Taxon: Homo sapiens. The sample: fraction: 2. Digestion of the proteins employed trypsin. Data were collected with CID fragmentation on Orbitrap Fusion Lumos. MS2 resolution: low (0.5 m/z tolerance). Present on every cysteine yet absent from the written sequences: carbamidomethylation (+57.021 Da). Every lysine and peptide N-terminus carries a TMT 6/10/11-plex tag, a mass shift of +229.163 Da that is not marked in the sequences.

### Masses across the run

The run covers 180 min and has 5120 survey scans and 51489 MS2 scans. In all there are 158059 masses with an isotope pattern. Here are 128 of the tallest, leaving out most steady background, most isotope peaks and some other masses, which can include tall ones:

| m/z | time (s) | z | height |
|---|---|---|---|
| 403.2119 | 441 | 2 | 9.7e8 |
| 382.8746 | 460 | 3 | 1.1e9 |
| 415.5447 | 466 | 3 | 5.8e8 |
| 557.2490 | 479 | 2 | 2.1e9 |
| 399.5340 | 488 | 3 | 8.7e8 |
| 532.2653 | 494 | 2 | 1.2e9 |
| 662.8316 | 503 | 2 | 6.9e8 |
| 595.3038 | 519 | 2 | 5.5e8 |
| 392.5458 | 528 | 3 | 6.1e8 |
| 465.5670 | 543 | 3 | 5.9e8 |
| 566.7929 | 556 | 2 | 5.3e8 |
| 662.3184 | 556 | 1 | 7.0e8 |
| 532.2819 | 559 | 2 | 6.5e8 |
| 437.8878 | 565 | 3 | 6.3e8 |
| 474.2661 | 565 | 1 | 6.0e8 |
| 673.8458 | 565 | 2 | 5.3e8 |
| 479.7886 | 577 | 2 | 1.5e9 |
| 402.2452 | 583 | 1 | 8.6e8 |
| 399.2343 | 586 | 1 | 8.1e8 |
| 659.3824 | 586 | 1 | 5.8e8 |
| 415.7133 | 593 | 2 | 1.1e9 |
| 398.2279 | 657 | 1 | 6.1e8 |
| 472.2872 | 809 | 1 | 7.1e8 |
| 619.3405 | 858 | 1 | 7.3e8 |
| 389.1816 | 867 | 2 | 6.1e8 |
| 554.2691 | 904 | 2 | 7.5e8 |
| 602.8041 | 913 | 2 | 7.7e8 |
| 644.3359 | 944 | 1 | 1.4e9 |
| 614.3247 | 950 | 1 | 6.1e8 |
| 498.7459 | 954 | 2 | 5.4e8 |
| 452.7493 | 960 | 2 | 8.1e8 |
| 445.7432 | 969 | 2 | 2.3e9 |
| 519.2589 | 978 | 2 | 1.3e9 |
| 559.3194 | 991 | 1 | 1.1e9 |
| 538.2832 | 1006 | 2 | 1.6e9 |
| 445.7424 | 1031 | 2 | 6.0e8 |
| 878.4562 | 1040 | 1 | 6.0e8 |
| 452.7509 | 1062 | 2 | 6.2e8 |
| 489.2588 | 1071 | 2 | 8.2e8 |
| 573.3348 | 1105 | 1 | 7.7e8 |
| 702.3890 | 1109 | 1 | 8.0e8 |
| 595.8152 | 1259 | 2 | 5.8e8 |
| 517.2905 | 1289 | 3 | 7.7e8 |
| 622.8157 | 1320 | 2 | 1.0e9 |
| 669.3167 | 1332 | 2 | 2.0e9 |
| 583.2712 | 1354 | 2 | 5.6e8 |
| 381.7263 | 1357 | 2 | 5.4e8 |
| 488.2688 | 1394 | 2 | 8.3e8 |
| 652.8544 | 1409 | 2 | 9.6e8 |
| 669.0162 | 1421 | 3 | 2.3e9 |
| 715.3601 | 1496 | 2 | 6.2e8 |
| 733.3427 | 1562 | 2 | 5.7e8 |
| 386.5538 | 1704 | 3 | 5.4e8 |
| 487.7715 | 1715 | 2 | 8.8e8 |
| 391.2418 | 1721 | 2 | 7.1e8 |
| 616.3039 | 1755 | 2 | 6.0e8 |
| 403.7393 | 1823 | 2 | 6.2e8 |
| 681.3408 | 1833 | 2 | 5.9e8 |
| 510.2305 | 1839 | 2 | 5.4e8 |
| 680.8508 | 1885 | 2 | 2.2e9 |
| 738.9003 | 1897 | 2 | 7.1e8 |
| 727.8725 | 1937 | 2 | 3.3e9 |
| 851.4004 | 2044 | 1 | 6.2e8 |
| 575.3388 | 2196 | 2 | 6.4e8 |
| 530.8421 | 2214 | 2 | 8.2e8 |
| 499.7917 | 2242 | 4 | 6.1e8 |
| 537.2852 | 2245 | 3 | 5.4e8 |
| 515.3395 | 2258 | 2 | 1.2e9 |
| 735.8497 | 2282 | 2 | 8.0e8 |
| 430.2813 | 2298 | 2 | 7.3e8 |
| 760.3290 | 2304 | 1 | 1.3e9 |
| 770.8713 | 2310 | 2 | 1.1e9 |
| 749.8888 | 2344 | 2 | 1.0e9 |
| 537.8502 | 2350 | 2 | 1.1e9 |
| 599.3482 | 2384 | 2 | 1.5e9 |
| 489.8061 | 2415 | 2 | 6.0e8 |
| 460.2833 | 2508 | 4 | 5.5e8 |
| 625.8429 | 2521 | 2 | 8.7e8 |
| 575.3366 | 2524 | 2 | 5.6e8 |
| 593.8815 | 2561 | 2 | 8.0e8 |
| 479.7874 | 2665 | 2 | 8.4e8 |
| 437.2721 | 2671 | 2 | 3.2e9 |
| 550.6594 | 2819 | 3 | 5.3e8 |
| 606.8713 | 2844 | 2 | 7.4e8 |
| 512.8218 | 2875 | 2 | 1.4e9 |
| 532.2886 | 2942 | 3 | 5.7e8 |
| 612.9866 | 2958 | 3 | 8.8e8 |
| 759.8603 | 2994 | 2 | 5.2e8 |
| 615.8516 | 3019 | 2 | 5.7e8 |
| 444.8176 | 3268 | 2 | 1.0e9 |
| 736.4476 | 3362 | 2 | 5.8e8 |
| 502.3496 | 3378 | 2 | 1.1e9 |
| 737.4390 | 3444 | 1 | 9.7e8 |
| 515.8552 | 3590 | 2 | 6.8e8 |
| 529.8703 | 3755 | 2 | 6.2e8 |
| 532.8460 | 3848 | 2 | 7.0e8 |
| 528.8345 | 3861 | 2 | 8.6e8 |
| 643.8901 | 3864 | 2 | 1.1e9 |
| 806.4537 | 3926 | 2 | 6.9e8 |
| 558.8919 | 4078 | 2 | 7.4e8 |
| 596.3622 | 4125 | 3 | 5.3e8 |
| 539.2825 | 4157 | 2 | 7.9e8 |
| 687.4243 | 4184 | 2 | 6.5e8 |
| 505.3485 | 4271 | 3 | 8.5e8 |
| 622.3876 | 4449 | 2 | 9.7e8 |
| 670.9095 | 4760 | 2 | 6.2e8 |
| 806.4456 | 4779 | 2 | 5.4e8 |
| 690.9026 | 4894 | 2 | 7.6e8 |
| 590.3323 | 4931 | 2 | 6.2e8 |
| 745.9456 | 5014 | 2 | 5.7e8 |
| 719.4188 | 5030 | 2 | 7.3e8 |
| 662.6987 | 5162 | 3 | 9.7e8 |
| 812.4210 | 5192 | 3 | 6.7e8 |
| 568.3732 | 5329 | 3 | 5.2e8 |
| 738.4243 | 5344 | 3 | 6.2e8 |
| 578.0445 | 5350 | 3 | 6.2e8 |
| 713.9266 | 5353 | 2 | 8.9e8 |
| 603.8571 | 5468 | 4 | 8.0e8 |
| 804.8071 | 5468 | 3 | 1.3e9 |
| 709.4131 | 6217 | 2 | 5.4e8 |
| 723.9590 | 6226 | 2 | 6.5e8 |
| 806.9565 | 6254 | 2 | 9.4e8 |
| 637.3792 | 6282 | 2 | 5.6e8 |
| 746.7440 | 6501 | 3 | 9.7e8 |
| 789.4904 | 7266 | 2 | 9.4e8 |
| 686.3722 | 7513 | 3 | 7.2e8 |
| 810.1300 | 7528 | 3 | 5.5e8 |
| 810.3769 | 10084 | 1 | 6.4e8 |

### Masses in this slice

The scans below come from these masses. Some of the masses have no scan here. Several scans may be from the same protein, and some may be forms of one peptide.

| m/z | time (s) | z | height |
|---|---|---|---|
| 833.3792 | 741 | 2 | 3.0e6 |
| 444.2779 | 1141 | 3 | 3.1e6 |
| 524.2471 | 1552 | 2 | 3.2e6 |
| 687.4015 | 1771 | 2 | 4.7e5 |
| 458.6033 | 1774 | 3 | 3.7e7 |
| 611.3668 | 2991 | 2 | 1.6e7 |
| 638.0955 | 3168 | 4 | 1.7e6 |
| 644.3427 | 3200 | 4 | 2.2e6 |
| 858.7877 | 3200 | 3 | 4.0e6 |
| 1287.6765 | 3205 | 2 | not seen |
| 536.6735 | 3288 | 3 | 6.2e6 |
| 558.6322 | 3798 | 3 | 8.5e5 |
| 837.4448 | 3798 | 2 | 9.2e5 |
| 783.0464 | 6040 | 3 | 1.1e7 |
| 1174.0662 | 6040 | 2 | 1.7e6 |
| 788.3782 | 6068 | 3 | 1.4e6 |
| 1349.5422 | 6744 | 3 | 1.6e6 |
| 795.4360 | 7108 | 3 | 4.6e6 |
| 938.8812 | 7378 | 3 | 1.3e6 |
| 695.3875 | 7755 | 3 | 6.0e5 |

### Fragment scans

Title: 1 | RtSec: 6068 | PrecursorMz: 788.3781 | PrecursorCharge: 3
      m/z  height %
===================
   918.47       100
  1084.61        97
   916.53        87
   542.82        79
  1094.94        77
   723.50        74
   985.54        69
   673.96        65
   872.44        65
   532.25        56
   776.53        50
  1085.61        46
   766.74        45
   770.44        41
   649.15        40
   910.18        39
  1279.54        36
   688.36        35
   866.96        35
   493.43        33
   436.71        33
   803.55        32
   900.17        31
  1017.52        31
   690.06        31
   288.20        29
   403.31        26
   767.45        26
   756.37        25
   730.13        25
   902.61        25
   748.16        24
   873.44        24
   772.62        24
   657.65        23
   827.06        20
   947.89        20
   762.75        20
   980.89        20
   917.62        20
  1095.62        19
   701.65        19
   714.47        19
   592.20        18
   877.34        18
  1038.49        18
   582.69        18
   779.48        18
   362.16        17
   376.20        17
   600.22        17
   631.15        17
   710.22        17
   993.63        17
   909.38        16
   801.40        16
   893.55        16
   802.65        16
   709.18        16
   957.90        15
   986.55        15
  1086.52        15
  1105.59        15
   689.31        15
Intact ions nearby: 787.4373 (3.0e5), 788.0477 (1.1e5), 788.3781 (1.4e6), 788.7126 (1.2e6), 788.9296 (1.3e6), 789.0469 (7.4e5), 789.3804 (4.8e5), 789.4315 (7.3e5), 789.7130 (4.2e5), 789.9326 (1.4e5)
Identified fragments: y8 (918.47) | b8 (1084.61) | b15^2+ (916.53) | b18^2+ (1094.94) | b11^2+ (723.50) | b7 (985.54) | b10^2+ (673.96) | b6 (872.44) | y4 (532.25) | b8 13C (1085.61) | y11 (1279.54) | y6 (688.36) | b14^2+ (866.96) | y7 (803.55) | y9 (1017.52) | y12^2+ (690.06) | y2 (288.20) | y3 (403.31) | b6 13C (873.44) | b16^2+ (980.89) | b11-18^2+ (714.47) | b17^2+ (1038.49) | y10^2+ (582.69) | b9^2+ (600.22) | b5 (801.40) | b7 13C (986.55) | y6 13C (689.31)
Hits:
* DQQEAALVDM(ox)VN(deam)DGVEDLR	0.98
From: Glutathione S-transferase P (GSTP1, P09211)

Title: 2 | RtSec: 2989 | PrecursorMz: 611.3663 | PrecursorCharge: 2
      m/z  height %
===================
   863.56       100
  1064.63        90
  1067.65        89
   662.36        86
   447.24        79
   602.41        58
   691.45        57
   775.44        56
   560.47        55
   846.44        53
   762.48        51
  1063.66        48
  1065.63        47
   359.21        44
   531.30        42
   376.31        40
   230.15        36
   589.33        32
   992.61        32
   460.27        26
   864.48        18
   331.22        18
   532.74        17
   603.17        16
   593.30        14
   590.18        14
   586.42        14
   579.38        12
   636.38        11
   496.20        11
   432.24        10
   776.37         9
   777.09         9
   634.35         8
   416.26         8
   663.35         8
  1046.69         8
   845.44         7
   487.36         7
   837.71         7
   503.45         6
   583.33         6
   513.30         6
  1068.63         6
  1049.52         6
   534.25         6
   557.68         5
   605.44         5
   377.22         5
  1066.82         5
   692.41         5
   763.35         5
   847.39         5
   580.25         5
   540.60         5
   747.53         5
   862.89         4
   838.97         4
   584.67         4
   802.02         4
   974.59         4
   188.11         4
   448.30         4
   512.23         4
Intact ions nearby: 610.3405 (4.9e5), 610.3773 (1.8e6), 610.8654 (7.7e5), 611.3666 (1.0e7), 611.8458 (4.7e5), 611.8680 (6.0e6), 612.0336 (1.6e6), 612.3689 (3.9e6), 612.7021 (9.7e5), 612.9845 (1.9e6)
Identified fragments: y6 (863.56) | b4 (662.36) | y2 (447.24) | prec-18^2+ (602.41) | y4 (691.45) | b5 (775.44) | y3 (560.47) | b6 (846.44) | y5 (762.48) | b1 (359.21) | b3 (531.30) | y1 (376.31) | b2 (460.27) | y6 13C (864.48) | a1 (331.22) | a2 (432.24) | b5 13C (776.37) | a4 (634.35) | b4 13C (663.35) | y6-18 (845.44) | a3 (503.45) | b3-18 (513.30) | y1 13C (377.22) | y4 13C (692.41) | y5 13C (763.35) | b6 13C (847.39) | a5 (747.53) | y2 13C (448.30)
Hits:
* ETAMIAK	0.99
From: Striatin (STRN, O43815)

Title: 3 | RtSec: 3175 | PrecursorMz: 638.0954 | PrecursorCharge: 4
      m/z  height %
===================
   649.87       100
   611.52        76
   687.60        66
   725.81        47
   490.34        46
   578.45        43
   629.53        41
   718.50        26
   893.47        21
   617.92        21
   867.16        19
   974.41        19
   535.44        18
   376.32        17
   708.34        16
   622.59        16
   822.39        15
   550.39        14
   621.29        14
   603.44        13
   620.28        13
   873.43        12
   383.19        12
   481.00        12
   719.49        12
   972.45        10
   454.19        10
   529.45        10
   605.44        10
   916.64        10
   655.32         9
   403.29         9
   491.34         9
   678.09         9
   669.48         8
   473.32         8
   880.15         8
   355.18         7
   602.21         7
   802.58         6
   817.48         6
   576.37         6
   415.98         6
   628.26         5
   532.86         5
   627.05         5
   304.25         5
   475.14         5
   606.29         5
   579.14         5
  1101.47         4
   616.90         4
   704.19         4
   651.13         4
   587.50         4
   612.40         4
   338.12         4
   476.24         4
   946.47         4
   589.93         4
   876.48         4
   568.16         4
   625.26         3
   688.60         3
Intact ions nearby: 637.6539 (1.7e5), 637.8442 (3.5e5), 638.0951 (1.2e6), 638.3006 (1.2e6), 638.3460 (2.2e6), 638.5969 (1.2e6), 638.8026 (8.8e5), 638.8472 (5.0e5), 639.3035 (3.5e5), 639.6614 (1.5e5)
Identified fragments: b13^3+ (649.87) | b12^3+ (611.52) | b14^3+ (687.60) | b15^3+ or y14-18^3+ (725.81) | y2 (490.34) | b11^3+ (578.45) | y4 (718.50) | b11^2+ (867.16) | b13^2+ (974.41) | b10^3+ (535.44) | y1 (376.32) | y3 (603.44) | y4 13C (719.49) | b12^2+ (916.64) | y2 13C (491.34) | y5 (817.48) | b4^2+ (415.98) | b6^2+ (532.86) | y6 (946.47)
Hits:
* AGDKPHM(ox)QTYEVDLNK	0.99
From: Succinate dehydrogenase [ubiquinone] iron-sulfur subunit, mitochondrial (SDHB, P21912)

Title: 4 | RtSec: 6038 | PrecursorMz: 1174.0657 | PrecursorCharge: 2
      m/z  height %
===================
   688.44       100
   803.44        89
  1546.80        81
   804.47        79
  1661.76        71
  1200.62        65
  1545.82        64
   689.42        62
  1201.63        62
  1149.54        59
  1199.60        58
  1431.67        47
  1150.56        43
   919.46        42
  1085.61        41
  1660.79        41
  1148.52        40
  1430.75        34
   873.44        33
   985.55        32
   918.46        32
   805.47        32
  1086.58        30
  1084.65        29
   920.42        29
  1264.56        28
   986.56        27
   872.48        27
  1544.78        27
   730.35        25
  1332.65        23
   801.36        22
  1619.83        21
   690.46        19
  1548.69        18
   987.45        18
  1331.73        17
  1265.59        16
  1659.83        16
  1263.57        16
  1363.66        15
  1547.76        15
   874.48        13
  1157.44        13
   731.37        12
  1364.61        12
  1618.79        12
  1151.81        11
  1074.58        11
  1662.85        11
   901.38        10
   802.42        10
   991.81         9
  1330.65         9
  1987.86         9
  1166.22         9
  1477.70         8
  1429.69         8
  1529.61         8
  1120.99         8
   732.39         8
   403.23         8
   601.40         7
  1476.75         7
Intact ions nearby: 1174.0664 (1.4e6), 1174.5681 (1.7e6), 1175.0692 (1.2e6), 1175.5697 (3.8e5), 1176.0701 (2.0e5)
Compared with scan 1, this peptide measures about 16.00 Da lighter. The peaks in common include that scan's b5, b6, b7, b8, y3, y6, y7 and y8. Shifted by that mass: scan 1's y11 to 1263.57.
Identified fragments: y6 (688.44) | y7 (803.44) | y14 (1546.80) | b9 (1199.60) | y10 (1148.52) | b7 (985.55) | y8 (918.46) | b8 (1084.65) | b6 (872.48) | b12 (1544.78) | b4 (730.35) | b5 (801.36) | b13 (1659.83) | y11 (1263.57) | y14 13C (1547.76) | b4 13C (731.37) | y8-17 (901.38) | b5 13C (802.42) | b10 (1330.65) | b11 (1429.69) | y3 (403.23) | b3 (601.40)
Hits:
* DQQEAALVDMVN(deam)DGVEDLR	0.99
From: Glutathione S-transferase P (GSTP1, P09211)

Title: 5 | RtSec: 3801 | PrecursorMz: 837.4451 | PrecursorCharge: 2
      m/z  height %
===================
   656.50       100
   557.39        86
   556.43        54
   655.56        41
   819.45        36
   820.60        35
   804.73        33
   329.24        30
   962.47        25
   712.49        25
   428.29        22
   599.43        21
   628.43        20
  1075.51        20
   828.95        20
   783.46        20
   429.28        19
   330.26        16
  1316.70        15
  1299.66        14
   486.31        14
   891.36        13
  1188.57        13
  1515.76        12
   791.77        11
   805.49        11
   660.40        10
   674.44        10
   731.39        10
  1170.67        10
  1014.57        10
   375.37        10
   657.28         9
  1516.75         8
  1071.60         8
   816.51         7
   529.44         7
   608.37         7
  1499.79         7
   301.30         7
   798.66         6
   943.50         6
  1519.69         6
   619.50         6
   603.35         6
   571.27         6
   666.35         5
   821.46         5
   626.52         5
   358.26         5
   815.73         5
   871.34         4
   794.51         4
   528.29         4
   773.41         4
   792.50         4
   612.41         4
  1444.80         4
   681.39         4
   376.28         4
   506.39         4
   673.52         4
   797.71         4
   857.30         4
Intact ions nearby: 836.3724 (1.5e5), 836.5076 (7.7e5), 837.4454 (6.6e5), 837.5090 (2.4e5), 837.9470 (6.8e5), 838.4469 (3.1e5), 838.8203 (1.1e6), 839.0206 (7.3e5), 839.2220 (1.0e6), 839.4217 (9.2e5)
Identified fragments: y9 (962.47) | b4 (712.49) | b3 (599.43) | y10 (1075.51) | b5 (783.46) | y12 (1316.70) | b10 (1299.66) | b2 (486.31) | y8 (891.36) | y11 (1188.57) | y6 (660.40) | y7 (731.39) | b9 (1170.67) | b7 (1014.57) | y3 (375.37) | b8 (1071.60) | b12 (1499.79) | b6 (943.50) | y5 (603.35) | a3 (571.27) | b1 (358.26)
Hits:
* QQLLACAGVEAER	0.99
From: ATP-dependent DNA helicase DDX11 (DDX11, Q96FC9) (or a close relative)

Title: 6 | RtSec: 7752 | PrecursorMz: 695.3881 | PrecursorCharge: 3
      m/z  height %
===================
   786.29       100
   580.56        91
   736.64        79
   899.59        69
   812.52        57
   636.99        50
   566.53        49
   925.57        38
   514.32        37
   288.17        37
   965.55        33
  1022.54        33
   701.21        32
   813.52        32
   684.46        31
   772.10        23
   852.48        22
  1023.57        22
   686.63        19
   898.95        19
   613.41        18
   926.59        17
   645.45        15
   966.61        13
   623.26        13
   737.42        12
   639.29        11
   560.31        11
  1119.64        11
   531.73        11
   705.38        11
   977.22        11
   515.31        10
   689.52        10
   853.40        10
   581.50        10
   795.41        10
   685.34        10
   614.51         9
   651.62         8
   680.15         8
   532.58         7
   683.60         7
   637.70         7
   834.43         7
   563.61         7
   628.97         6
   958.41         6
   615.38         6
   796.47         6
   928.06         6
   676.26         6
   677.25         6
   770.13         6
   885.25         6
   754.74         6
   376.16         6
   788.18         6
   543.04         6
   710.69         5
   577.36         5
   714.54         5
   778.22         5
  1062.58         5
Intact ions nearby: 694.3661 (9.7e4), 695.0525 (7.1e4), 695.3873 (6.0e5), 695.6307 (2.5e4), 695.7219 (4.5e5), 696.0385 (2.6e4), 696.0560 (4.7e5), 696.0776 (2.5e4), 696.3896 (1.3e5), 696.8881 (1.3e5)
Identified fragments: b12^2+ (786.29) | b8^2+ (580.56) | b11^2+ (736.64) | y7 (812.52) | b9^2+ (636.99) | y8 (925.57) | y4 (514.32) | y2 (288.17) | b6 (965.55) | b7 (1022.54) | b10^2+ (701.21) | y7 13C (813.52) | y6 (684.46) | b5 (852.48) | b7 13C (1023.57) | b14^2+ (898.95) | y5 (613.41) | y8 13C (926.59) | b6 13C (966.61) | y10^2+ (560.31) | y10 (1119.64) | y9^2+ (531.73) | b4 (705.38) | y4 13C (515.31) | prec-18^3+ (689.52) | b5 13C (853.40) | y7-17 (795.41) | y6 13C (685.34) | y5 13C (614.51) | y7-17 13C (796.47) | b3 (577.36) | y9 (1062.58)
Hits:
* AFEQFLGHLQAVPELR	0.99
From: Sorting nexin-21 (SNX21, Q969T3)

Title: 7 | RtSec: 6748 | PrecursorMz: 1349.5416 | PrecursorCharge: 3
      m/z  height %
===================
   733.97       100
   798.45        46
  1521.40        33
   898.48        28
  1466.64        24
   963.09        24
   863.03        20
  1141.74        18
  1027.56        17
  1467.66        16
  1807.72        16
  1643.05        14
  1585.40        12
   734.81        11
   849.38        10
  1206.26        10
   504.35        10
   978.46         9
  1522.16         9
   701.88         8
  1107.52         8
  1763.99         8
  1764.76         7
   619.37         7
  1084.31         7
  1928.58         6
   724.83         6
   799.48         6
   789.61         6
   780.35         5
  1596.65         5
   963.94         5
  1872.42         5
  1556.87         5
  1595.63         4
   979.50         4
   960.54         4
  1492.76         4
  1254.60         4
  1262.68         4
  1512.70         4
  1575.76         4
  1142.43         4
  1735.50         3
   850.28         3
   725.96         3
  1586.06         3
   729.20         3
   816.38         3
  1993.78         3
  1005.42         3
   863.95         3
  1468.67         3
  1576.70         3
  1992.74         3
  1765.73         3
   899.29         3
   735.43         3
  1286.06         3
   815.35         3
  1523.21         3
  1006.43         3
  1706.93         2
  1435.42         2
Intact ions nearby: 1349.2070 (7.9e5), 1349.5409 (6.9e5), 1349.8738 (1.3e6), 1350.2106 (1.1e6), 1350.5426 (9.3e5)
Identified fragments: nothing assigned
Hits: unassigned

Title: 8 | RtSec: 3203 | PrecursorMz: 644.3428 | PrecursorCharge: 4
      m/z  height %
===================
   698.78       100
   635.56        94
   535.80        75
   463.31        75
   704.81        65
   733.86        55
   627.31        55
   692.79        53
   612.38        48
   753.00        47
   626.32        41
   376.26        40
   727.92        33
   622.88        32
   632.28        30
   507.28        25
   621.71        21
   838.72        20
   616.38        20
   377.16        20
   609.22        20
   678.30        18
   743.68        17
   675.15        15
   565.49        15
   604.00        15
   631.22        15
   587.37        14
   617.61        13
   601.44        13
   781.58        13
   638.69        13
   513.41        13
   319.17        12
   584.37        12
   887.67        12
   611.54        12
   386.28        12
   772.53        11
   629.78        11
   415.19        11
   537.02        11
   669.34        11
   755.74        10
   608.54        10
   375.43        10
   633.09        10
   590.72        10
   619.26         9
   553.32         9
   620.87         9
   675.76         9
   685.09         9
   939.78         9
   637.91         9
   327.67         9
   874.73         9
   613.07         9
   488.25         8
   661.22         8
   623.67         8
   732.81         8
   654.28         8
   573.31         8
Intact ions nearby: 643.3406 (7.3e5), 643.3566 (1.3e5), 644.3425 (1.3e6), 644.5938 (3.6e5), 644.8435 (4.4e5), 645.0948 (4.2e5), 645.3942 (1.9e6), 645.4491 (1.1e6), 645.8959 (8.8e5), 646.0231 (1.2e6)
Identified fragments: y2 (463.31) | y14^2+ (704.81) | y15^2+ (753.00) | y1 (376.26) | y17^2+ (838.72) | y5 (678.30) | y16^2+ (781.58) | b2 (415.19) | y13^2+ (675.76)
Hits:
* NAVASVQNGPGGGPSSSSIGSASK	0.90
From: THO complex subunit 2 (THOC2, Q8NI27)

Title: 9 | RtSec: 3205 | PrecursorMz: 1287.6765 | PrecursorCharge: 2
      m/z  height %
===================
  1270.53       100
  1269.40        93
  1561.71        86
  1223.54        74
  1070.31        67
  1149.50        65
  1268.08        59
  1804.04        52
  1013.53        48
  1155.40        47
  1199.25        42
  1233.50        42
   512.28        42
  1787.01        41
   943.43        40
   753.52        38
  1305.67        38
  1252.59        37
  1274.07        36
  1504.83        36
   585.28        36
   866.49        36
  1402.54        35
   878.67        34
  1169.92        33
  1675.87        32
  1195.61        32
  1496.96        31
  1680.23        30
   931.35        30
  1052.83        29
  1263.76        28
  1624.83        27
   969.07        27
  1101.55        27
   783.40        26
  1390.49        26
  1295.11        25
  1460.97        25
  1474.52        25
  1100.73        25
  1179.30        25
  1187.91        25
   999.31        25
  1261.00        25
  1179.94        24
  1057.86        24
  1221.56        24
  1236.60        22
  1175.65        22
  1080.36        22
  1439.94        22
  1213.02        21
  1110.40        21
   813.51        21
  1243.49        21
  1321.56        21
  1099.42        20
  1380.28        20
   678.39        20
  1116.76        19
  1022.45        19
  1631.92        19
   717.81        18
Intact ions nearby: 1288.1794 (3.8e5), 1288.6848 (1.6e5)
Identified fragments: y16 (1561.71) | b9 (1070.31) | b10-18 (1149.50) | y18 (1804.04) | b8 (1013.53) | y15 (1504.83) | b4 (585.28) | y7 (878.67) | y17 (1675.87) | b12-18 (1263.76) | y11 (1236.60) | b13-17 (1321.56) | y5 (678.39)
Hits:
* NAVASVQNGPGGGPSSSSIGSASK	0.90
From: THO complex subunit 2 (THOC2, Q8NI27)

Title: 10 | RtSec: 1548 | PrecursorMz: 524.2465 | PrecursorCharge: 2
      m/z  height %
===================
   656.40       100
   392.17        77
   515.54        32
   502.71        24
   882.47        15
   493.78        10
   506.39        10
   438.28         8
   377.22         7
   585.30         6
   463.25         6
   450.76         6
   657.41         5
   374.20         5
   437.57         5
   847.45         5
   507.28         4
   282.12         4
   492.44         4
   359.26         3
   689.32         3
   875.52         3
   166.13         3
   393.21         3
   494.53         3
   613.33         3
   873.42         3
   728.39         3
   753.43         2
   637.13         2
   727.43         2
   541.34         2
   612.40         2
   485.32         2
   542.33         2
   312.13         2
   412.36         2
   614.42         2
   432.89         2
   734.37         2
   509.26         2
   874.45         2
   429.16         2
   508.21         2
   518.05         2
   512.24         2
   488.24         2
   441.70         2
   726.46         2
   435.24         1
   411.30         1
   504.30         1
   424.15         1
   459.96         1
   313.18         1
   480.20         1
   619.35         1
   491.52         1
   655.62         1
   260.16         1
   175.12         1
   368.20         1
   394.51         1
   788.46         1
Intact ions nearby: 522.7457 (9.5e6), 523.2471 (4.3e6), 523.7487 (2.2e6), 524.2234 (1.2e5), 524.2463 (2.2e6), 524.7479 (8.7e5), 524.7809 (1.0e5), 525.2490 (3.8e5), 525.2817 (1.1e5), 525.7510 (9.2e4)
Identified fragments: b4 (656.40) | y3 (392.17) | prec-18^2+ (515.54) | b6 (882.47) | b2-18 (438.28) | b3 (585.30) | y4 (463.25) | b4 13C (657.41) | y3-18 (374.20) | b1 (359.26) | y6 (689.32) | y1 (166.13) | y3 13C (393.21) | b5 (753.43)
Hits:
* EPEAPEM(ox)	0.95
From: Septin-9 (SEPTIN9, Q9UHD8)

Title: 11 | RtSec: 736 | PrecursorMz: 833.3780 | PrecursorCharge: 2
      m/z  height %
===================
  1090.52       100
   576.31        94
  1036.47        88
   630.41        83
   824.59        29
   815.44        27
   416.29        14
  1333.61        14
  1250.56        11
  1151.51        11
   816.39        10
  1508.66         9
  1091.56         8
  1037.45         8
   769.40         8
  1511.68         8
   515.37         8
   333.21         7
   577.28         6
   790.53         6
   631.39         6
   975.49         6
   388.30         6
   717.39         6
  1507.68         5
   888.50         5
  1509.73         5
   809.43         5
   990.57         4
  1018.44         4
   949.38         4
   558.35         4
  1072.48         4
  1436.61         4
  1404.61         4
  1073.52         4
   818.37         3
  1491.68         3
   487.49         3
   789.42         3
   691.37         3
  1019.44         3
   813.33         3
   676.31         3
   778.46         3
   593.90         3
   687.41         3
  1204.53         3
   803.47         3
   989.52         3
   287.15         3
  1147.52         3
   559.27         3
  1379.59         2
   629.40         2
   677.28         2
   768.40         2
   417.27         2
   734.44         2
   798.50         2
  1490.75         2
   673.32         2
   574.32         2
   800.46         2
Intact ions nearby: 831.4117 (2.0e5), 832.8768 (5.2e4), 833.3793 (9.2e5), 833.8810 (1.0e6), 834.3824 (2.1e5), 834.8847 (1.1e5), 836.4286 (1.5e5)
Identified fragments: b9 (1090.52) | y6 (576.31) | y11 (1036.47) | b4 (630.41) | prec-18^2+ (824.59) | b2 (416.29) | b12 (1333.61) | y13 (1250.56) | y12 (1151.51) | b9 13C (1091.56) | y11 13C (1037.45) | b3 (515.37) | y3 (333.21) | y6 13C (577.28) | b4 13C (631.39) | b8 (975.49) | a2 (388.30) | b5 (717.39) | b7 (888.50) | y11-18 (1018.44) | y10 (949.38) | y6-18 (558.35) | b9-18 (1072.48) | b13 (1404.61) | y9-17 (818.37) | b14 (1491.68) | a3 (487.49) | y7 (691.37) | b6-18 (813.33) | y8 (778.46) | b11 (1204.53) | a6 (803.47) | b1 (287.15) | b10 (1147.52) | y14 (1379.59) | b2 13C (417.27) | y7-18 (673.32)
Hits:
* GEVDSNGSDGGEASR	0.99
From: Lysine-specific demethylase 3B (KDM3B, Q7LBC6)

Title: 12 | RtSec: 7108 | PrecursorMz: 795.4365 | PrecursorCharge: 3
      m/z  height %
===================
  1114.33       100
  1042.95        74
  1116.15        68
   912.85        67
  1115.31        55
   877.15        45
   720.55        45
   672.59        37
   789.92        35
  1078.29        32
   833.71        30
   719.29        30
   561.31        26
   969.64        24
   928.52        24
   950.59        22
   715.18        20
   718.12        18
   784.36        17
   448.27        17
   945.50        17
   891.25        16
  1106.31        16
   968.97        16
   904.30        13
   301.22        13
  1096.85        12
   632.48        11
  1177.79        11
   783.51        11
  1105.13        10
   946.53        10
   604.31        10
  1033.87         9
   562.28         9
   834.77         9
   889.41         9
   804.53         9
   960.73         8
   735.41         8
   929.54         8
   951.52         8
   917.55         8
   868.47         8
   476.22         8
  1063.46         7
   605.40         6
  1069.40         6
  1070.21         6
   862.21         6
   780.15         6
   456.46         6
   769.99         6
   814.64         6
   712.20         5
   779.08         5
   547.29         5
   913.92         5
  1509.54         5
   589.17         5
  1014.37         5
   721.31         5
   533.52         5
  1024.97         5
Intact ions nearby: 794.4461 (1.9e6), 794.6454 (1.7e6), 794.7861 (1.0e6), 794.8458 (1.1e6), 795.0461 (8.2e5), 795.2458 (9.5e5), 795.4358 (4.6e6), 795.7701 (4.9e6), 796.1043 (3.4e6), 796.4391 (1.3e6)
Identified fragments: nothing assigned
Hits: not identified

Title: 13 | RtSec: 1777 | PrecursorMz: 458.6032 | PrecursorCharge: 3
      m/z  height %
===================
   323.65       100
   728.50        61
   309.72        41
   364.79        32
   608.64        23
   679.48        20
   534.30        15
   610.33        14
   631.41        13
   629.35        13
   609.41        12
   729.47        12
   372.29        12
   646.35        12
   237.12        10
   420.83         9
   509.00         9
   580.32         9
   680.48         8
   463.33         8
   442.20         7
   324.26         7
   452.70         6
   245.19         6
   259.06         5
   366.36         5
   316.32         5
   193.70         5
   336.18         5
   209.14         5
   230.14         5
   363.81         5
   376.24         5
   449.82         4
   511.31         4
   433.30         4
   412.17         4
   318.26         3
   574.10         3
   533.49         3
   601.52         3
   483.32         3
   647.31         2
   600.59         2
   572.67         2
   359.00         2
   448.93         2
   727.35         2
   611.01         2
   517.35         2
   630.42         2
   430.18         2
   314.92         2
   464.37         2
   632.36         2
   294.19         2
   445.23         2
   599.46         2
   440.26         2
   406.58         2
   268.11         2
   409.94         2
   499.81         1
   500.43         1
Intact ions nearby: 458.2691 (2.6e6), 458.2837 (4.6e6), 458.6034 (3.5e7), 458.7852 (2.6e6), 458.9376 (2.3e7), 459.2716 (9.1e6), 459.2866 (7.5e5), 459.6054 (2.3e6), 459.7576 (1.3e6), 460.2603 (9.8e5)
Identified fragments: b3^2+ (323.65) | y5 (728.50) | y5^2+ (364.79) | y3 (534.30) | y4 (631.41) | b3-17 (629.35) | y5 13C (729.47) | b4^2+ (372.29) | b3 (646.35) | y2 (463.33) | y4^2+ (316.32) | y1 (376.24) | b3 13C (647.31) | b3-17 13C (630.42) | y2 13C (464.37) | y4 13C (632.36)
Hits:
* RMEPPASK	0.99
From: Septin-9 (SEPTIN9, Q9UHD8)

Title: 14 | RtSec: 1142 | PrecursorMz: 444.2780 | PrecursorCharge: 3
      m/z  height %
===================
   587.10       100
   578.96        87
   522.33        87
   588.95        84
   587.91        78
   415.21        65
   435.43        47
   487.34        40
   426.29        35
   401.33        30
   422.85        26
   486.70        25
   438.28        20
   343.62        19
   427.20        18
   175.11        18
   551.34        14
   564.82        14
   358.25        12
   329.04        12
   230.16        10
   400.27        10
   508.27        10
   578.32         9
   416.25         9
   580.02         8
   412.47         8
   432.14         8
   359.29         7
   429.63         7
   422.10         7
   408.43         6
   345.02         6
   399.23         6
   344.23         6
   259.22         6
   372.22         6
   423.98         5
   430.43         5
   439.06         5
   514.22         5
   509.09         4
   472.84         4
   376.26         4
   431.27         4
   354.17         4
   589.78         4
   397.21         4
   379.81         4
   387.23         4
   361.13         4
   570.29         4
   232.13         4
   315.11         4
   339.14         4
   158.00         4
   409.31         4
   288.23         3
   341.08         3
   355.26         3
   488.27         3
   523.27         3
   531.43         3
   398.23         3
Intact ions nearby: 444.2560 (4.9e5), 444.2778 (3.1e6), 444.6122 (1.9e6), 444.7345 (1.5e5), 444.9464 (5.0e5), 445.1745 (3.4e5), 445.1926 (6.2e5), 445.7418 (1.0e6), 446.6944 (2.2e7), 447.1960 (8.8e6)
Identified fragments: b6^2+ (578.96) | b5^2+ (522.33) | y4 or y6^2+ (487.34) | b3^2+ (422.85) | b4^2+ (486.70) | y1 (175.11) | b1 (358.25) | y2 (288.23)
Hits:
* QKEQALR	0.99
From: NF-kappa-B essential modulator (IKBKG, Q9Y6K9)

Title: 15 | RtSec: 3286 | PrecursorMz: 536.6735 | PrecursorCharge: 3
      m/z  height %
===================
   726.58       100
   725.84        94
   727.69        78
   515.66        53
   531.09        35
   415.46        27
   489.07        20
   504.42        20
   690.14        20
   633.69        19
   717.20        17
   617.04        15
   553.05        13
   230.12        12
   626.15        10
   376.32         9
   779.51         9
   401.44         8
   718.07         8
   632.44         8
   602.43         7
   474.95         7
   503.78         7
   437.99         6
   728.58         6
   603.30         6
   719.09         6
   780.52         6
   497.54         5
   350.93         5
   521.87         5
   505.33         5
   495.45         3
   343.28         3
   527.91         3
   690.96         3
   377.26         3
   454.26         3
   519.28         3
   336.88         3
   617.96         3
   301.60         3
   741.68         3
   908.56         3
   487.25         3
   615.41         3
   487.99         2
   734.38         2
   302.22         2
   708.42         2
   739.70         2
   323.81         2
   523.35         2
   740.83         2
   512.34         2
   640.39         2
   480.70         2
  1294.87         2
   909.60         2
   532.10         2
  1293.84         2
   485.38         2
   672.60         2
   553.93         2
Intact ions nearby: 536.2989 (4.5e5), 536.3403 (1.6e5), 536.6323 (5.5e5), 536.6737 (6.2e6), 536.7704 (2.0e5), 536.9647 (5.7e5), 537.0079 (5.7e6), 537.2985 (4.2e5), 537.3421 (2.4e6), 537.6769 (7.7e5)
Identified fragments: prec-18^3+ (531.09) | b3^2+ (415.46) | b4^2+ (489.07) | y2 (504.42) | y6^2+ (633.69) | b6^2+ (617.04) | b5^2+ (553.05) | y1 (376.32) | y4 (779.51) | y3 (632.44) | y4 13C (780.52) | b2^2+ (350.93) | y2 13C (505.33) | b1 (343.28) | y1 13C (377.26) | y5 (908.56) | y2-17 (487.25) | y3-17 (615.41) | y5 13C (909.60)
Hits:
* LKEFQQK	0.70
* LEKFQQK	0.30
The fragments do not clearly separate these candidates.
From: Pentatricopeptide repeat-containing protein 2, mitochondrial (PTCD2, Q8WV60), if the peptide is right

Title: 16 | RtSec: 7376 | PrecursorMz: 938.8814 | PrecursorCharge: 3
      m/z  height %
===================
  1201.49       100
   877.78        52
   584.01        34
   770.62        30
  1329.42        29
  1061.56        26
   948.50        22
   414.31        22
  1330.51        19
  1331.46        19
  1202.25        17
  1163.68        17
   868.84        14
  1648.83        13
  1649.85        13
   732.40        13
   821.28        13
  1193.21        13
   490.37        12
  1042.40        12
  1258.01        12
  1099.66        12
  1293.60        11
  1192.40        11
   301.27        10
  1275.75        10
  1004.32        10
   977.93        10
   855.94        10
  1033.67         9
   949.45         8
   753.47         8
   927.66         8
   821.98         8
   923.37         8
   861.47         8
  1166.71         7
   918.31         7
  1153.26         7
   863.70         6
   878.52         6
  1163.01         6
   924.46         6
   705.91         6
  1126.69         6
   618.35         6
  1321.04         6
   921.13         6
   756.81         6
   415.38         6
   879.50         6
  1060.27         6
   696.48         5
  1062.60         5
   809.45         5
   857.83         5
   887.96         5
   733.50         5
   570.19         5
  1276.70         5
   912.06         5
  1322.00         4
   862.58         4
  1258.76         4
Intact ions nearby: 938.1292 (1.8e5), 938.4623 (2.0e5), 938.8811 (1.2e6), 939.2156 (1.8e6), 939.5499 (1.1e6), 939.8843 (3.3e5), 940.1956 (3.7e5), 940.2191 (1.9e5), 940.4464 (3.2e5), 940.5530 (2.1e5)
Identified fragments: y18^2+ (1201.49) | b12^2+ (877.78) | b7^2+ (584.01) | b10^2+ (770.62) | y8 (1061.56) | y7 (948.50) | b2 (414.31) | b12-18^2+ or b12-17^2+ (868.84) | y13 (1648.83) | y13 13C (1649.85) | y5 (732.40) | b11^2+ (821.28) | y3 (490.37) | b15^2+ (1042.40) | y19^2+ (1258.01) | b1 (301.27) | y10 (1275.75) | b14^2+ (977.93) | y7 13C (949.45) | y6 (861.47) | b7 (1166.71) | b9^2+ (705.91) | y4 (618.35) | y15^2+ (1060.27) | b5 (696.48) | y8 13C (1062.60) | b6 (809.45) | y5 13C (733.50) | y10 13C (1276.70) | y6 13C (862.58)
Hits:
* ALPGQLKPFETLLSQ(deam)NQGGK	0.70
* ALPGQLKPFETLLSQN(deam)QGGK	0.25
Same sequence; the site is what is uncertain.
From: Glutathione S-transferase P (GSTP1, P09211)

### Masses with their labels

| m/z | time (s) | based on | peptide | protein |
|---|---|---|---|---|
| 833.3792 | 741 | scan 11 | GEVDSNGSDGGEASR | KDM3B |
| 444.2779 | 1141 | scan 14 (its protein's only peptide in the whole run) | QKEQALR | IKBKG (rests on one peptide) |
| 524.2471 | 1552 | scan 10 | EPEAPEM(ox) | SEPTIN9 |
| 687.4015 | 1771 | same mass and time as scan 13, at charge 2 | RMEPPASK | SEPTIN9 |
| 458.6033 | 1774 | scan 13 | RMEPPASK | SEPTIN9 |
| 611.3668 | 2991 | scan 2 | ETAMIAK | STRN |
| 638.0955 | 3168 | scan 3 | AGDKPHM(ox)QTYEVDLNK | SDHB |
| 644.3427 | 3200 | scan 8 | NAVASVQNGPGGGPSSSSIGSASK | THOC2 |
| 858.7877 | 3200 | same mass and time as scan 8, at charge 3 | NAVASVQNGPGGGPSSSSIGSASK | THOC2 |
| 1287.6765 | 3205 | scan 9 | NAVASVQNGPGGGPSSSSIGSASK | THOC2 |
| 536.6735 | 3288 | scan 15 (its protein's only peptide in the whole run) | LKEFQQK (uncertain) | PTCD2, if the peptide is right (rests on one peptide) |
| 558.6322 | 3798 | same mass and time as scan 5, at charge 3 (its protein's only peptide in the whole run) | QQLLACAGVEAER | DDX11 (or a close relative) (rests on one peptide) |
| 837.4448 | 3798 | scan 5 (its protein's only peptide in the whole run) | QQLLACAGVEAER | DDX11 (or a close relative) (rests on one peptide) |
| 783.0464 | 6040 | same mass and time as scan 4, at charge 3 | DQQEAALVDMVN(deam)DGVEDLR | GSTP1 |
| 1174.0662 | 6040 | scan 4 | DQQEAALVDMVN(deam)DGVEDLR | GSTP1 |
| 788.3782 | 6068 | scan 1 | DQQEAALVDM(ox)VN(deam)DGVEDLR | GSTP1 |
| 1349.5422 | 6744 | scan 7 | no label | - |
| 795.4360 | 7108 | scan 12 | no label | - |
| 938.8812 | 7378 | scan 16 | ALPGQLKPFETLLSQ(deam)NQGGK (site uncertain) | GSTP1 |
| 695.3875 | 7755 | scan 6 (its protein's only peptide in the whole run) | AFEQFLGHLQAVPELR | SNX21 (rests on one peptide) |

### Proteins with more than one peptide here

- Scans 1, 4 and 16: 2 peptides of Glutathione S-transferase P (GSTP1, P09211). These scans cover residues 83-101 and 122-141 of its 210 residues.
- Scans 10 and 13: 2 peptides of Septin-9 (SEPTIN9, Q9UHD8). These scans cover residues 164-171 and 580-586 of its 586 residues.